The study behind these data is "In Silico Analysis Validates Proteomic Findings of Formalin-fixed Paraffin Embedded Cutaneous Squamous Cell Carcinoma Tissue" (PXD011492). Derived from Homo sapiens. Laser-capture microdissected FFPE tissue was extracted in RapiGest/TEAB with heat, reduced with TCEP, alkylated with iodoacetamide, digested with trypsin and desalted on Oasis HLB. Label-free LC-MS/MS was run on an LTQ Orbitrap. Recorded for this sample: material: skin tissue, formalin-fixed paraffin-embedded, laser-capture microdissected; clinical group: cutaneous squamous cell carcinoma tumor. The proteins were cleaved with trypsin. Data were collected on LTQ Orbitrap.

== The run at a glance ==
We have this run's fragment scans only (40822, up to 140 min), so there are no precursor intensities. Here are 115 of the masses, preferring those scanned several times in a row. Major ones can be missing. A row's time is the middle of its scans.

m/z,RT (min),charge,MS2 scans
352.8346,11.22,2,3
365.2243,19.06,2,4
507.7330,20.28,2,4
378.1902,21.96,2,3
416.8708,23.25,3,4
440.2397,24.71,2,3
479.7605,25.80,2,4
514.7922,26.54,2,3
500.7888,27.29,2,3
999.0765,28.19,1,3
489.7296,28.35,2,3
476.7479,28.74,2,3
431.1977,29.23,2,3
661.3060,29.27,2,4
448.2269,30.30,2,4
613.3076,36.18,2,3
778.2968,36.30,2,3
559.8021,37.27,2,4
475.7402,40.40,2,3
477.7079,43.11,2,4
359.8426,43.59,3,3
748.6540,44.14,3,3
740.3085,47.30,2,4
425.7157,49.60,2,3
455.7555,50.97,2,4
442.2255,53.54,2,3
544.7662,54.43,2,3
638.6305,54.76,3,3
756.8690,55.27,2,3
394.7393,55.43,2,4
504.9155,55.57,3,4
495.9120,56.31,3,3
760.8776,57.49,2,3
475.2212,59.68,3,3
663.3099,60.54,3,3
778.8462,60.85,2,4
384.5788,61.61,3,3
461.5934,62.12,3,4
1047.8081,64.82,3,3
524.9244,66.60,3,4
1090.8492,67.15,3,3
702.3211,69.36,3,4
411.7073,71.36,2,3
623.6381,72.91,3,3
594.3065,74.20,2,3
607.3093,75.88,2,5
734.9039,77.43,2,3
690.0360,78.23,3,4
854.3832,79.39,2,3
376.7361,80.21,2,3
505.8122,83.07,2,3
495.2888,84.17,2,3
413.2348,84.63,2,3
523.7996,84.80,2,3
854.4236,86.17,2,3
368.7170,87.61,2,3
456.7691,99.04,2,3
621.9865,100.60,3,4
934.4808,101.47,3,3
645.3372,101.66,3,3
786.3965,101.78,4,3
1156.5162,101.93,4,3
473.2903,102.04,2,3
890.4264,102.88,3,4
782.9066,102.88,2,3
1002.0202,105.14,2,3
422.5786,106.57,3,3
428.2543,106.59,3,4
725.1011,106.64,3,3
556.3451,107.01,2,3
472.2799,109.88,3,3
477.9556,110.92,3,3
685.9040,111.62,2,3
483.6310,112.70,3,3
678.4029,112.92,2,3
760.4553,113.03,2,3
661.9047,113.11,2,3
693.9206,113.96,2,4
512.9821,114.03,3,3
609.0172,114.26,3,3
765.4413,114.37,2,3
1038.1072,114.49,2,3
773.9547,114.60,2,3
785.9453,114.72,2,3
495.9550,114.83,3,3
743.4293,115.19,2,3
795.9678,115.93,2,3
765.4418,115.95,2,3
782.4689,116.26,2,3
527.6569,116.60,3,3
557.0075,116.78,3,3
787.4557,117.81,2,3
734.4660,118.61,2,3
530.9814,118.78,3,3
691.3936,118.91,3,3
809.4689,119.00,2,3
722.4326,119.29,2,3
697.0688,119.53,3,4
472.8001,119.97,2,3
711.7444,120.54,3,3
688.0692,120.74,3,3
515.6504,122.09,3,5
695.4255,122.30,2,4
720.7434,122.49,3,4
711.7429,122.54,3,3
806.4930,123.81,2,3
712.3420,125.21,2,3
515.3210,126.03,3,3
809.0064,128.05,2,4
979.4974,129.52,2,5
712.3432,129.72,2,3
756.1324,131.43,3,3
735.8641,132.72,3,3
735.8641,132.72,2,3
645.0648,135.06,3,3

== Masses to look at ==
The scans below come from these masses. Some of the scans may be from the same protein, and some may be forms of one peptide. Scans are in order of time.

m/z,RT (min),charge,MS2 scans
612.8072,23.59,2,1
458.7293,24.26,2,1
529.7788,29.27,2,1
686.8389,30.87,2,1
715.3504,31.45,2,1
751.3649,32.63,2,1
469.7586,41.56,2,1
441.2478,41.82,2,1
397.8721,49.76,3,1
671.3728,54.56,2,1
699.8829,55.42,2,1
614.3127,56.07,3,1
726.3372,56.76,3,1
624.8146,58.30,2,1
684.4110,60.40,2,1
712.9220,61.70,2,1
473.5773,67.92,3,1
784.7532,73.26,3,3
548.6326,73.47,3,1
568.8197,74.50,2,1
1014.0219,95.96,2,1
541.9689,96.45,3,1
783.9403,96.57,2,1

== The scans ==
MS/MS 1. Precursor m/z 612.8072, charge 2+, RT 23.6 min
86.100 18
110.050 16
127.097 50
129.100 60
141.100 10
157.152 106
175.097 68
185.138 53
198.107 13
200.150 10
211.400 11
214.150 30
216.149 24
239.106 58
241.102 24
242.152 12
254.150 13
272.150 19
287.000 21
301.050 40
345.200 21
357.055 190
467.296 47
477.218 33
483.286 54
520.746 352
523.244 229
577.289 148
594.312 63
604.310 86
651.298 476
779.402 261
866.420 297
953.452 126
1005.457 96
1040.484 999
Identified fragments:
254.150,b3-H2O
520.746,y10²⁺
523.244,y5
577.289,y11²⁺
651.298,y6
779.402,y7
866.420,y8
953.452,y9
1040.484,y10
Proposed peptides:
1. ALSSSKQSSSSR (firm, 99%)
Protein: Activated RNA polymerase II transcriptional coactivator p15 (SUB1, P53999)

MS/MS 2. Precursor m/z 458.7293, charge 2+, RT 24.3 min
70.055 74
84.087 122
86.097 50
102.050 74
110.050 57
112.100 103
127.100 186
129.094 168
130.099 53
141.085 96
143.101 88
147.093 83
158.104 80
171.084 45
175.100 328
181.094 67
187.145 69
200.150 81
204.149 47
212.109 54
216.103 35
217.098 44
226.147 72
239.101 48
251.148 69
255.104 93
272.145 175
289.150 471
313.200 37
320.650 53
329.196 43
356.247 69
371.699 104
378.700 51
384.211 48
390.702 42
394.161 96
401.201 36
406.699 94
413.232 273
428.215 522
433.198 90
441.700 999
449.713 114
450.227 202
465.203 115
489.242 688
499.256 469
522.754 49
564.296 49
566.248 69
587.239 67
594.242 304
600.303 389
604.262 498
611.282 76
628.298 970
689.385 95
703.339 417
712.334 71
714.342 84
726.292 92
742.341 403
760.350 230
Identified fragments:
313.200,b2
428.215,b3
450.227,p-NH3²⁺
489.242,y4
499.256,b4
587.239,y5-NH3
600.303,a5
604.262,y5
611.282,b5-NH3
628.298,b5
703.339,y6
714.342,a6
742.341,b6
Proposed peptides:
1. (+57.02)-RVDAENR (tentative, 55%)
2. another sequence or form (tentative, 45%)
Protein: Prelamin-A/C (LMNA, P02545), if the peptide is right

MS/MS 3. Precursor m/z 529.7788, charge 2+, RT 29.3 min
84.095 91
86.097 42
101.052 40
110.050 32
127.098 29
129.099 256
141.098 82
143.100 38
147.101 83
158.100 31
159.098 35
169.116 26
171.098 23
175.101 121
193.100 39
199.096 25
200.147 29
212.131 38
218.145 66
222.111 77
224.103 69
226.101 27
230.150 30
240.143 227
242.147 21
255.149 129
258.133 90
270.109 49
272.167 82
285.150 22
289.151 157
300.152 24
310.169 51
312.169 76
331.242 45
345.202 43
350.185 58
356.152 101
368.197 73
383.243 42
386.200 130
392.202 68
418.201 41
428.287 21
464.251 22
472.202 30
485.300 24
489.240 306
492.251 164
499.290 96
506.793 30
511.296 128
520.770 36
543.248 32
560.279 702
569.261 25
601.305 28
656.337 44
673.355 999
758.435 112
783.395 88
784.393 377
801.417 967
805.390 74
Identified fragments:
86.097,imm L/I
230.150,a2
242.147,int QL
368.197,b3-H2O
386.200,b3
392.202,y7-H2O²⁺
418.201,y3
489.240,y4
499.290,b4
520.770,p-H2O²⁺
543.248,y5-NH3
560.279,y5
656.337,y6-NH3
673.355,y6
783.395,y7-H2O
784.393,y7-NH3
801.417,y7
Proposed peptides:
1. EKQLAAENR (firm, 99%)
Protein: Myosin-9 (MYH9, P35579)

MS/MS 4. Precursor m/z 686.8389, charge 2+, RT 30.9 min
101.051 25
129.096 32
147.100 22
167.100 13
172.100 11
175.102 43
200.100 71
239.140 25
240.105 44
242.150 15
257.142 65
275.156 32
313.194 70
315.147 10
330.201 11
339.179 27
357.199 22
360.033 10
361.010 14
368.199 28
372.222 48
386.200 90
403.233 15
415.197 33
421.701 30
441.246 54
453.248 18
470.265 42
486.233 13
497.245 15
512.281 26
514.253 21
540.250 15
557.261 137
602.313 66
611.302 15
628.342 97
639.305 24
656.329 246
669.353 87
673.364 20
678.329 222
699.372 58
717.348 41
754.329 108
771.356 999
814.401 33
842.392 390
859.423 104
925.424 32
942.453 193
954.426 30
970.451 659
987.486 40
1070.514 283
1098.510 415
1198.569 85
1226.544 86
Identified fragments:
200.100,int AQ
242.150,int AAV
386.200,y3-NH3
403.233,y3
415.197,b3
421.701,b8²⁺
486.233,b4
514.253,y4-NH3
557.261,b5
602.313,y5
639.305,b6-NH3
656.329,b6
678.329,p-NH3²⁺
717.348,y6
754.329,b7-NH3
771.356,b7
814.401,a8
842.392,b8
942.453,a9
970.451,b9
1070.514,y10-NH3
1098.510,b10
1198.569,y11-H2O
Proposed peptides:
1. REEAAVDAQQQK (firm, 99%)
Protein: Plectin (PLEC, Q15149)

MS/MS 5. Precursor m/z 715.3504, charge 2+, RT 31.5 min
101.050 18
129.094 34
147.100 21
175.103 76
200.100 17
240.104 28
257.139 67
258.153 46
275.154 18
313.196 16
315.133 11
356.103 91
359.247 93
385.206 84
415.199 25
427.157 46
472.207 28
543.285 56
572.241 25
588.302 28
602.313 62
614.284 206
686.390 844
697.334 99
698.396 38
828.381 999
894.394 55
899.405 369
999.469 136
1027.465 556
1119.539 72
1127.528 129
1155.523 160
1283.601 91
Identified fragments:
200.100,int AQ
472.207,b3
602.313,y5
614.284,b5
828.381,b7
899.405,b8
999.469,a9
1027.465,b9
1127.528,a10
1155.523,b10
1283.601,b11
Proposed peptides:
1. (+57.02)-REEAAVDAQQQK (speculative, 35%)
2. RE(+57.02)EAAVDAQQQK (speculative, 15%)
3. REE(+57.02)AAVDAQQQK (speculative, 15%)
4. another sequence or form (speculative, 35%)
Protein: Plectin (PLEC, Q15149), if the peptide is right

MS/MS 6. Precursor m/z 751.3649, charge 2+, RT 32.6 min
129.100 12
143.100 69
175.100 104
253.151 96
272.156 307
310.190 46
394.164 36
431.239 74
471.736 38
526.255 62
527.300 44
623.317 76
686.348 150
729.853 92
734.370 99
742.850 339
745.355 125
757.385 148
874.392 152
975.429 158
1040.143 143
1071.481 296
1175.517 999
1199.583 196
Identified fragments:
310.190,b2-NH3
431.239,y3
471.736,b8²⁺
527.300,b4
742.850,p-NH3²⁺
745.355,y6
757.385,b6
874.392,y7
1175.517,y10
1199.583,b10
Proposed peptides:
1. (+57.02)-LRAETEQGEQQR (fair, 75%)
2. another sequence or form (speculative, 25%)
Protein: Plectin (PLEC, Q15149), if the peptide is right

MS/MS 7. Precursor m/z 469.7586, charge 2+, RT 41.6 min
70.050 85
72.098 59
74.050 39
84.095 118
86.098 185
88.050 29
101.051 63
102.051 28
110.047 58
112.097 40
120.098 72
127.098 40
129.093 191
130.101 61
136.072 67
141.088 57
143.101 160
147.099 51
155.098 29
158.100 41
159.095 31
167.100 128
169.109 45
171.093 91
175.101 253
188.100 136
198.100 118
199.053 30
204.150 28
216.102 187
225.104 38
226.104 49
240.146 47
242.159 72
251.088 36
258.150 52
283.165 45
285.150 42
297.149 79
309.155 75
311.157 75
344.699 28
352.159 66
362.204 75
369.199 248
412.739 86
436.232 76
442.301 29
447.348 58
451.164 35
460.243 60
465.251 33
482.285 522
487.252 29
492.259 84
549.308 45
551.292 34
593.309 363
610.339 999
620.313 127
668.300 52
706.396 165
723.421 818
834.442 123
Identified fragments:
86.098,imm L/I
188.100,a2
216.102,b2
369.199,y2
412.739,y6²⁺
436.232,int QLH(+57.02)
465.251,y3-NH3
482.285,y3
593.309,y4-NH3
610.339,y4
706.396,y5-NH3
723.421,y5
Proposed peptides:
1. NTLQLH(+57.02)R (fair, 75%)
2. another sequence or form (speculative, 25%)
Protein: Large ribosomal subunit protein eL15 (RPL15, P61313), if the peptide is right

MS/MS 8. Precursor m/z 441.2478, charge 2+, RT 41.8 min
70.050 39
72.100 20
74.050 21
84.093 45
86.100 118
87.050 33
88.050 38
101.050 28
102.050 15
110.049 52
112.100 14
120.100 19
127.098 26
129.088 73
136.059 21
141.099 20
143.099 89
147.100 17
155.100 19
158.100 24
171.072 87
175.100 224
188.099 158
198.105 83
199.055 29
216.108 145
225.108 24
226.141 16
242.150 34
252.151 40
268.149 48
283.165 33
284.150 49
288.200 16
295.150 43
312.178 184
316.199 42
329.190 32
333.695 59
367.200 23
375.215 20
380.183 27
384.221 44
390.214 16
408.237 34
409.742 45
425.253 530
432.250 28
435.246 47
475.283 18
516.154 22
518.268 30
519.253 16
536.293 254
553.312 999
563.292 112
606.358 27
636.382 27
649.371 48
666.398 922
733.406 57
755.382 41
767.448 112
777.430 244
Identified fragments:
242.150,int LQ
295.150,y2-NH3
312.178,y2
408.237,y3-NH3
432.250,p-H2O²⁺
536.293,y4-NH3
553.312,y4
649.371,y5-NH3
666.398,y5
767.448,y6
Proposed peptides:
1. NTLQLHR (good, 85%)
2. another sequence or form (speculative, 15%)
Protein: Large ribosomal subunit protein eL15 (RPL15, P61313)

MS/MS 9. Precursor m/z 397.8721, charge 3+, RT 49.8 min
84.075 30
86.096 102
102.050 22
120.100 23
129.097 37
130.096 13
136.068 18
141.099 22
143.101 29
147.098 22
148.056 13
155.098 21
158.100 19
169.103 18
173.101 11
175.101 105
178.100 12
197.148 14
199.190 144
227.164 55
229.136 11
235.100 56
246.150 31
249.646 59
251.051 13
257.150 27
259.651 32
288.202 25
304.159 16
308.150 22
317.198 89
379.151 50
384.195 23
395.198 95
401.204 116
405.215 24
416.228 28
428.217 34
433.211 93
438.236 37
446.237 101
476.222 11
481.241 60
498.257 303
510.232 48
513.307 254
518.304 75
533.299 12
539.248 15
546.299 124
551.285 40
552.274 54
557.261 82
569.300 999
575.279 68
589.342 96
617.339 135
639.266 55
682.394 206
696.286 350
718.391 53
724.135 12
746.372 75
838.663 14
Identified fragments:
86.096,imm L/I
317.198,y3
428.217,y4-H2O
433.211,b3
446.237,y4
518.304,a4
546.299,b4
557.261,y5-H2O
575.279,y5
589.342,a5
617.339,b5
718.391,a6
746.372,b6
Proposed peptides:
1. FRELAEEAAR (firm, 99%)
Protein: Plectin (PLEC, Q15149)

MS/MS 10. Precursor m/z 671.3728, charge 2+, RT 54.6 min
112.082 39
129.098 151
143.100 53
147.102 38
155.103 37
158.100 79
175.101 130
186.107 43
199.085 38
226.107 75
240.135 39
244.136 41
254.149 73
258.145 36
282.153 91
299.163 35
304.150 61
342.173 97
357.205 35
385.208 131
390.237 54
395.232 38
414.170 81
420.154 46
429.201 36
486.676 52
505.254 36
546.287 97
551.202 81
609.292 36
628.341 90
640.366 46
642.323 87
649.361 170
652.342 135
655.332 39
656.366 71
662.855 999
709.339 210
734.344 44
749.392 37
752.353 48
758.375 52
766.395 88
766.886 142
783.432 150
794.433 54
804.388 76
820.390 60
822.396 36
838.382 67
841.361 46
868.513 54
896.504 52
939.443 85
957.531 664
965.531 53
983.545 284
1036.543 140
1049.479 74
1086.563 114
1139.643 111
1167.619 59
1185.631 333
Identified fragments:
244.136,y2-H2O
342.173,y3-NH3
385.208,b3
429.201,y4-NH3
662.855,p-NH3²⁺
766.395,b7-NH3
783.432,b7
868.513,a8
896.504,b8
957.531,y9
965.531,b9-H2O
983.545,b9
1086.563,y10
1167.619,b11
1185.631,y11
Proposed peptides:
1. RVEPTVTISPSR (firm, 99%)
Protein: HLA class II histocompatibility antigen, DQ beta 1 chain (HLA-DQB1, P01920)

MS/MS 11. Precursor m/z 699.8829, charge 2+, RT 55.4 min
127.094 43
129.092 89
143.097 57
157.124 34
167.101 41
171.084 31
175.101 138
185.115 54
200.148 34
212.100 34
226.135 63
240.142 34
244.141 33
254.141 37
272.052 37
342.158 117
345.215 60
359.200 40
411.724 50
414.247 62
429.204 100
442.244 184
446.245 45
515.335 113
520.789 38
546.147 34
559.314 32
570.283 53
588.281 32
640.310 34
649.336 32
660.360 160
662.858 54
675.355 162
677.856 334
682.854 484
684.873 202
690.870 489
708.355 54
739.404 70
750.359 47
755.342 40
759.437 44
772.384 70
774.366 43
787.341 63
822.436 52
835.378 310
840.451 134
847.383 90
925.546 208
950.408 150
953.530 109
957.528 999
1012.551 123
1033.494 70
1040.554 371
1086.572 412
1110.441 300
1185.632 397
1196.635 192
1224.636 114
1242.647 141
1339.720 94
Compared with scan 10, the neutral mass is about 57.02 Da heavier. Shared peaks include that scan's y9, y10 and y11. Shifted by that mass: that scan's b7 to 840.451, b8 to 953.530, b9 to 1040.554, b11 to 1224.636.
Identified fragments:
244.141,y2-H2O
359.200,y3
411.724,b7-H2O²⁺
414.247,a3
429.204,y4-NH3
442.244,b3
520.789,b9²⁺
559.314,y5
660.360,y6
690.870,p-H2O²⁺
739.404,b6
759.437,y7
822.436,b7-H2O
840.451,b7
953.530,b8
957.528,y9
1040.554,b9
1086.572,y10
1185.632,y11
1224.636,b11
Proposed peptides:
1. (+57.02)-RVEPTVTISPSR (fair, 70%)
2. another sequence or form (speculative, 30%)
Protein: HLA class II histocompatibility antigen, DQ beta 1 chain (HLA-DQB1, P01920), if the peptide is right

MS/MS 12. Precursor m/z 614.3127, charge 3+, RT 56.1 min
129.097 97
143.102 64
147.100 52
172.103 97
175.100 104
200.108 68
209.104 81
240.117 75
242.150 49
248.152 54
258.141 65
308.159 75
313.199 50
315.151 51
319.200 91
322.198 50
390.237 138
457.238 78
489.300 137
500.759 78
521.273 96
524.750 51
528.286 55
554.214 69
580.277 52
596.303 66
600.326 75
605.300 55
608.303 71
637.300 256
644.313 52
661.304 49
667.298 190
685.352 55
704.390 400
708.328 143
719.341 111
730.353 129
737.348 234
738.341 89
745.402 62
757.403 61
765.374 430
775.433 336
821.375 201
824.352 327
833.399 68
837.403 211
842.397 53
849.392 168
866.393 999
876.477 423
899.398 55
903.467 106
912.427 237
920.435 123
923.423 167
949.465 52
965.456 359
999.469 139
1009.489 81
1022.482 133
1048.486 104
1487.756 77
Identified fragments:
242.150,int VAA
319.200,y3
390.237,y4
489.300,y5
521.273,b5
524.750,b10-H2O²⁺
600.326,y6-NH3
608.303,p-H2O³⁺
704.390,y7
719.341,b7-H2O
737.348,b7
757.403,y8-H2O
775.433,y8
866.393,b8
876.477,y9
965.456,b9
1048.486,b10-H2O
Proposed peptides:
1. AALAH(+57.02)SEEVTASQVAATK (speculative, 25%)
2. (+57.02)-AALAHSEEVTASQVAATK (speculative, 15%)
3. another sequence or form (tentative, 60%)
Protein: Plectin (PLEC, Q15149), if the peptide is right

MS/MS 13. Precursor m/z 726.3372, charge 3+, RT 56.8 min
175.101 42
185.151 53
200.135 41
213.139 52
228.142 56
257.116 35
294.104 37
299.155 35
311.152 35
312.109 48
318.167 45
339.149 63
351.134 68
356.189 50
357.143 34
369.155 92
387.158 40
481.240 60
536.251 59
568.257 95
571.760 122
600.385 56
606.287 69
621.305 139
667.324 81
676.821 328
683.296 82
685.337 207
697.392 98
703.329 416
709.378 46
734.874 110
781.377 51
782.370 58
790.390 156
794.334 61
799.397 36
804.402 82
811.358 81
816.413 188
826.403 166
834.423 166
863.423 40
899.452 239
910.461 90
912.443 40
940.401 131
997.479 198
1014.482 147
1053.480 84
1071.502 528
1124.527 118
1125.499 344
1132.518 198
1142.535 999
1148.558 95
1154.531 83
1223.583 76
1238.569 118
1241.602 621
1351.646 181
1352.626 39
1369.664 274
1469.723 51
Identified fragments:
1053.480,b10
1124.527,y11
1154.531,b11
Proposed peptides:
1. ASGRFGQDFSTFLEAGVEMAG (tentative, 60%)
2. another sequence or form (tentative, 40%)
Protein: Talin-1 (TLN1, Q9Y490), if the peptide is right

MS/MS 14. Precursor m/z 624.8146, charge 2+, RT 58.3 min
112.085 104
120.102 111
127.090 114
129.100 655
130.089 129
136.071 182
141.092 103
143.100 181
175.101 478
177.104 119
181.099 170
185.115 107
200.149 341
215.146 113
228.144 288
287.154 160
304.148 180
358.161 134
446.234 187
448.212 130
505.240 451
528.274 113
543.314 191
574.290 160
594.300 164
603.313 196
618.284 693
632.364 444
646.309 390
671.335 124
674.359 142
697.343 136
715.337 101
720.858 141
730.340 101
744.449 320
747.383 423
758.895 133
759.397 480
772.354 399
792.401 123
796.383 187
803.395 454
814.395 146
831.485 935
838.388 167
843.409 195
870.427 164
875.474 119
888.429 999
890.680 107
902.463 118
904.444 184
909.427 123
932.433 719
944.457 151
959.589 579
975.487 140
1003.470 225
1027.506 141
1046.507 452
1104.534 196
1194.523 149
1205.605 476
Relative to scan 9, the neutral mass is about 57.02 Da heavier. Shared peaks include scan 9's y4. Moved by the same mass: that scan's b4 to 603.313, b5 to 674.359, b6 to 803.395.
Identified fragments:
112.085,imm R-NH3
177.104,a1
228.144,y2-H2O
446.234,y4
603.313,b4
646.309,y6
674.359,b5
759.397,y7
803.395,b6
870.427,y8-H2O
888.429,y8
904.444,a7
932.433,b7
1003.470,b8
1027.506,y9-NH3
Proposed peptides:
1. (+57.02)-FRELAEEAAR (tentative, 60%)
2. another sequence or form (tentative, 40%)
Protein: Plectin (PLEC, Q15149), if the peptide is right

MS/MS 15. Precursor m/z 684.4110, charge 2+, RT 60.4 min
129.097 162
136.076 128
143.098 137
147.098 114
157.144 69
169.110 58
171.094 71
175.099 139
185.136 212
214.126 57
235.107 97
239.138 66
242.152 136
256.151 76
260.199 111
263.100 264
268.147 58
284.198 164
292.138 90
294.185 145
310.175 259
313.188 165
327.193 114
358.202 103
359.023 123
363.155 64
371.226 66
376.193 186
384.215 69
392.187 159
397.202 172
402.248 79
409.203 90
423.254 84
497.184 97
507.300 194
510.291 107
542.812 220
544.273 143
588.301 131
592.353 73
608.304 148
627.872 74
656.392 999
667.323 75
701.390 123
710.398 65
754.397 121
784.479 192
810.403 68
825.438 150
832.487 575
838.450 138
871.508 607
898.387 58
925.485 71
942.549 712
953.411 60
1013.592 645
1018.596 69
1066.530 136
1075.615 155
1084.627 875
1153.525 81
Identified fragments:
260.199,y2
284.198,b3
371.226,y3-H2O
507.300,y10²⁺
510.291,int PAVEI
542.812,y11²⁺
592.353,y12²⁺
627.872,y13²⁺
656.392,y6
784.479,y7
871.508,y8
942.549,y9
1013.592,y10
1084.627,y11
Proposed peptides:
1. IAVAAASKPAVEIK (firm, 99%)
Protein: Cellular retinoic acid-binding protein 2 (CRABP2, P29373)

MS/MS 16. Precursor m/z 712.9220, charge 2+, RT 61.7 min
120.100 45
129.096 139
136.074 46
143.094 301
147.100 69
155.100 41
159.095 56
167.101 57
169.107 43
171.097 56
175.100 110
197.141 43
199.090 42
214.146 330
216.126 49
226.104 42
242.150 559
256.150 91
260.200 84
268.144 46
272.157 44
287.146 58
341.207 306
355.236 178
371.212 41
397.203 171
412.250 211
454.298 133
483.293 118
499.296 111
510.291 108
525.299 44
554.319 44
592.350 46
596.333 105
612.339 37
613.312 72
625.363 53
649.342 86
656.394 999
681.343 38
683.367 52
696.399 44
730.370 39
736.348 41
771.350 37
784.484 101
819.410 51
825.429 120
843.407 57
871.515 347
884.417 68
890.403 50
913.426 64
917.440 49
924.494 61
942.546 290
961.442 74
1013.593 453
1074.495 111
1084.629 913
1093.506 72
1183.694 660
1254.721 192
Against scan 15, this peptide measures about 57.02 Da heavier. Recurring here: that scan's y2, y6, y7, y8, y9, y10, y11 and y12²⁺.
Identified fragments:
242.150,b2
260.200,y2
397.203,int PAVE
412.250,b4
483.293,b5
510.291,b11-NH3²⁺
554.319,b6
592.350,y12²⁺
656.394,y6
784.484,y7
871.515,y8
942.546,y9
1013.593,y10
1084.629,y11
1183.694,y12
1254.721,y13
Proposed peptides:
1. (+57.02)-IAVAAASKPAVEIK (fair, 80%)
2. another sequence or form (speculative, 20%)
Protein: Cellular retinoic acid-binding protein 2 (CRABP2, P29373), if the peptide is right

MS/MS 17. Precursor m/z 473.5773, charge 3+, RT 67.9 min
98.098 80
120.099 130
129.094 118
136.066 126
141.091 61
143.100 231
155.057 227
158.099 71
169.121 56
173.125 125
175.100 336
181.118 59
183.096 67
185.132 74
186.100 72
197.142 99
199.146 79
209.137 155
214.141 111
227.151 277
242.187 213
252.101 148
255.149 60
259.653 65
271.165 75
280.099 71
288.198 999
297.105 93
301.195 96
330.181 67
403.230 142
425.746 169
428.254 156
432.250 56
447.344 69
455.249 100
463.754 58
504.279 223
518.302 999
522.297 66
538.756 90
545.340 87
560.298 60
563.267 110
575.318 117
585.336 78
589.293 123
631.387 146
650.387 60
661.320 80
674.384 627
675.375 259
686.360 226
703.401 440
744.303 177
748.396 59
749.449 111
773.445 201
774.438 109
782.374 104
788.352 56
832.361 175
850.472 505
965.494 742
Identified fragments: -
Proposed peptides: no confident match

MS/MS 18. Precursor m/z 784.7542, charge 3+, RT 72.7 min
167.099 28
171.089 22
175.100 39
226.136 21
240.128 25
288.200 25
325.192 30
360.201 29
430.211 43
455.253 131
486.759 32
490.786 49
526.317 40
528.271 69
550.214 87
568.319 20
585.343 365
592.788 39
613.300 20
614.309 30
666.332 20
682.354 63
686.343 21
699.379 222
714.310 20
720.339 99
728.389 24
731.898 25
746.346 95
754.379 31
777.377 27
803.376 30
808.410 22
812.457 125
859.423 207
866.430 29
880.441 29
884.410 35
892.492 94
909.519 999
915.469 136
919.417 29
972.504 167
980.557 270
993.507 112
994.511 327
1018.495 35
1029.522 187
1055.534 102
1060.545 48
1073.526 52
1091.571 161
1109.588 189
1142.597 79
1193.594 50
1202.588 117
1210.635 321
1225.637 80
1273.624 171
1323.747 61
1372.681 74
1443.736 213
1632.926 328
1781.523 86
Identified fragments:
360.201,y3
490.786,y9²⁺
568.319,y5-NH3
585.343,y5
682.354,y6-NH3
699.379,y6
720.339,b6
812.457,y7
892.492,y8-NH3
909.519,y8
980.557,y9
1029.522,b9
1091.571,y19²⁺
1109.588,y10
1142.597,b10
1193.594,y11-NH3
1210.635,y11
1225.637,b11-H2O
1323.747,y12
1372.681,b12
1443.736,b13
1632.926,y15
Proposed peptides:
1. VAPEEH(+57.02)PVLLTEAPLNPKANR (tentative, 45%)
2. VAPE(+57.02)EHPVLLTEAPLNPKANR (speculative, 10%)
3. VAPEE(+57.02)HPVLLTEAPLNPKANR (speculative, 10%)
4. (+57.02)-VAPEEHPVLLTEAPLNPKANR (speculative, 5%)
5. another sequence or form (speculative, 30%)
Protein: Actin, cytoplasmic 2 (ACTG1, P63261) (or a close relative), if the peptide is right

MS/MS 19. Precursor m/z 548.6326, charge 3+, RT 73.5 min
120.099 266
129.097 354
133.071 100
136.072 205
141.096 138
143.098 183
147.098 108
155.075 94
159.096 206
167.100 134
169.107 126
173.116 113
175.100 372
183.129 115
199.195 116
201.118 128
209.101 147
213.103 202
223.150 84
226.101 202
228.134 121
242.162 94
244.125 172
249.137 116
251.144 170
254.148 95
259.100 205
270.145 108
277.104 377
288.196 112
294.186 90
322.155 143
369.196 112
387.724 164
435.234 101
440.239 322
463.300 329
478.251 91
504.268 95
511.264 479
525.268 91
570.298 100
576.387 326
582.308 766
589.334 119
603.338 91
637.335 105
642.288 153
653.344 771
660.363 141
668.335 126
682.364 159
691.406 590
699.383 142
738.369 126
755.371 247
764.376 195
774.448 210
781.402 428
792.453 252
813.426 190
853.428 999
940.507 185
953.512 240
Identified fragments:
223.150,b4-H2O²⁺
251.144,b2
369.196,y3
387.724,b7-H2O²⁺
440.239,y4
463.300,b4
511.264,y5
576.387,b5
582.308,y6
653.344,y7
691.406,b6
764.376,y8-NH3
774.448,b7-H2O
781.402,y8
792.453,b7
Proposed peptides:
1. HLVLLDTAQAAAAGHR (firm, 99%)
Protein: Lysosomal alpha-mannosidase (MAN2B1, O00754)

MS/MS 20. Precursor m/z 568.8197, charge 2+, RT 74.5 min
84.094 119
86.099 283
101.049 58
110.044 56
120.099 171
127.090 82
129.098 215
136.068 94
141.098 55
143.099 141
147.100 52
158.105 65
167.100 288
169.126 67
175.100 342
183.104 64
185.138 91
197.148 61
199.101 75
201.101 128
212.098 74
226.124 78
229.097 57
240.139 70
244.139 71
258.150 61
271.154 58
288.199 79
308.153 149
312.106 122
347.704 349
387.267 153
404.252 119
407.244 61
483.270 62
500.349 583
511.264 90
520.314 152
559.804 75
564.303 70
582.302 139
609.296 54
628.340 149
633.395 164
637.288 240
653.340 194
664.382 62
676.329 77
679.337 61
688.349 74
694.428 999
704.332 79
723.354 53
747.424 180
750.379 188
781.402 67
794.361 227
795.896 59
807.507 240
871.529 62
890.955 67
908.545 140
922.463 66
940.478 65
Identified fragments:
288.199,y2
387.267,y3
500.349,y4
637.288,b4
Proposed peptides:
1. M(+15.99)FRWLVLR (good, 85%)
2. another sequence or form (speculative, 15%)
Protein: Myosin-9 (MYH9, P35579)

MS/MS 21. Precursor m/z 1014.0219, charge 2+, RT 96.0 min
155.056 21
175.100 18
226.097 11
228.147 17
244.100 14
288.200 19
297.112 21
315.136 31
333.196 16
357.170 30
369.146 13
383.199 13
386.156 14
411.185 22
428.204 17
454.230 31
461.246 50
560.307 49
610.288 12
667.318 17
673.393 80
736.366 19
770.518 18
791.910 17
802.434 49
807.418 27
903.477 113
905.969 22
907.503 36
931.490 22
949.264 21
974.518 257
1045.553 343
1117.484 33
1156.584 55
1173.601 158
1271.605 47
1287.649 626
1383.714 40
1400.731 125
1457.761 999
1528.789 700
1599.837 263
Identified fragments:
357.170,b3
411.185,b4-NH3
428.204,b4
461.246,y4
560.307,y5
673.393,y6
791.910,y16-NH3²⁺
802.434,y7
903.477,y8
974.518,y9
1045.553,y10
1156.584,y11-NH3
1173.601,y11
1287.649,y12
1383.714,y13-NH3
1400.731,y13
1457.761,y14
1528.789,y15
1599.837,y16
Proposed peptides:
1. LNEAAAGLNQAATELVQASR (firm, 99%)
Protein: Talin-1 (TLN1, Q9Y490)

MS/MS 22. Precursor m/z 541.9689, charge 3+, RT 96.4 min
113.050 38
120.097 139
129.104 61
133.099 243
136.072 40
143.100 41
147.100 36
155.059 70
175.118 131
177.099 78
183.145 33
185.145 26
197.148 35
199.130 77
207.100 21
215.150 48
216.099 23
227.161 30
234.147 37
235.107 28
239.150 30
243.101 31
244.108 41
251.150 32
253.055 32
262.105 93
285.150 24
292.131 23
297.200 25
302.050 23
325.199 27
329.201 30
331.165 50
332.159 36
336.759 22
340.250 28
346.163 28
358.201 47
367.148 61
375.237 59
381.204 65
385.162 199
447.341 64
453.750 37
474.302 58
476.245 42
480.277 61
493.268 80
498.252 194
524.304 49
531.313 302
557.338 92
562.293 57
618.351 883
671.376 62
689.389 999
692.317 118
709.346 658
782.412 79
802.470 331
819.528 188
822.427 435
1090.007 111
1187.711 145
Identified fragments:
175.118,y1
358.201,y3-NH3
375.237,y3
474.302,y4
493.268,b5
498.252,int PASEL
531.313,y5
562.293,b6-H2O
618.351,y6
671.376,y7-H2O
689.389,y7
709.346,b7
802.470,y8
822.427,b8
Proposed peptides:
1. (+57.02)-APVPASELLASGVLSR (fair, 75%)
2. another sequence or form (speculative, 25%)
Protein: Plectin (PLEC, Q15149), if the peptide is right

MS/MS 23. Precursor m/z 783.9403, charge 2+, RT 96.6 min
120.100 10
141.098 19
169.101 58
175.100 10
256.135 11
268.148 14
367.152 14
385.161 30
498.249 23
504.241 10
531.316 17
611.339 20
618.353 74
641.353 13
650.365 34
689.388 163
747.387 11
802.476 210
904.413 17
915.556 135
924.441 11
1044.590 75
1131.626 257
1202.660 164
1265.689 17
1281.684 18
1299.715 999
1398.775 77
Identified fragments:
498.249,int PASEL
531.316,y5
611.339,int PASELL
618.353,y6
641.353,y13-H2O²⁺
650.365,y13²⁺
689.388,y7
747.387,b8-H2O
802.476,y8
915.556,y9
1044.590,y10
1131.626,y11
1202.660,y12
1299.715,y13
1398.775,y14
Proposed peptides:
1. APVPASELLASGVLSR (firm, 99%)
Protein: Plectin (PLEC, Q15149)

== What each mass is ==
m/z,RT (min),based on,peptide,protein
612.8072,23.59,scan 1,ALSSSKQSSSSR,SUB1
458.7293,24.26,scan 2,(+57.02)-RVDAENR (uncertain),"LMNA, if the peptide is right"
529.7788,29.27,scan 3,EKQLAAENR,MYH9
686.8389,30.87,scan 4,REEAAVDAQQQK,PLEC
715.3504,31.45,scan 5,(+57.02)-REEAAVDAQQQK (only a guess),"PLEC, if the peptide is right"
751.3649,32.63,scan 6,(+57.02)-LRAETEQGEQQR (uncertain),"PLEC, if the peptide is right"
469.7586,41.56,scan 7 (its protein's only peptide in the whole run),NTLQLH(+57.02)R (uncertain),"RPL15, if the peptide is right (rests on one peptide)"
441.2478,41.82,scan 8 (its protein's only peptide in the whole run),NTLQLHR,RPL15 (rests on one peptide)
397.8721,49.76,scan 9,FRELAEEAAR,PLEC
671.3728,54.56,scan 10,RVEPTVTISPSR,HLA-DQB1
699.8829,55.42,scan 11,(+57.02)-RVEPTVTISPSR (uncertain),"HLA-DQB1, if the peptide is right"
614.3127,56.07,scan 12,AALAH(+57.02)SEEVTASQVAATK (only a guess),"PLEC, if the peptide is right"
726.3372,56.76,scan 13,ASGRFGQDFSTFLEAGVEMAG (uncertain),"TLN1, if the peptide is right"
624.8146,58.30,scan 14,(+57.02)-FRELAEEAAR (uncertain),"PLEC, if the peptide is right"
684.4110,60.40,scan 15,IAVAAASKPAVEIK,CRABP2
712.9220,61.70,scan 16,(+57.02)-IAVAAASKPAVEIK (uncertain),"CRABP2, if the peptide is right"
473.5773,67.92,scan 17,unknown,-
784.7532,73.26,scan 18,VAPEEH(+57.02)PVLLTEAPLNPKANR (only a guess),"ACTG1 (or a close relative), if the peptide is right"
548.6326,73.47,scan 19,HLVLLDTAQAAAAGHR,MAN2B1
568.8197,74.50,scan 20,M(+15.99)FRWLVLR,MYH9
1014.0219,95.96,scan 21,LNEAAAGLNQAATELVQASR,TLN1
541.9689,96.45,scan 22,(+57.02)-APVPASELLASGVLSR (uncertain),"PLEC, if the peptide is right"
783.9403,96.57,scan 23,APVPASELLASGVLSR,PLEC

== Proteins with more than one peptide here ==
- Scans 3 and 20: 2 peptides of Myosin-9 (MYH9, P35579). These scans cover residues 425-432 and 859-867 of its 1960 residues.
- Scans 4, 9 and 23: 3 peptides of Plectin (PLEC, Q15149). These scans cover residues 1541-1552, 1933-1942 and 3447-3462 of its 4684 residues. Scans 5, 6, 12, 14 and 22 may belong here too.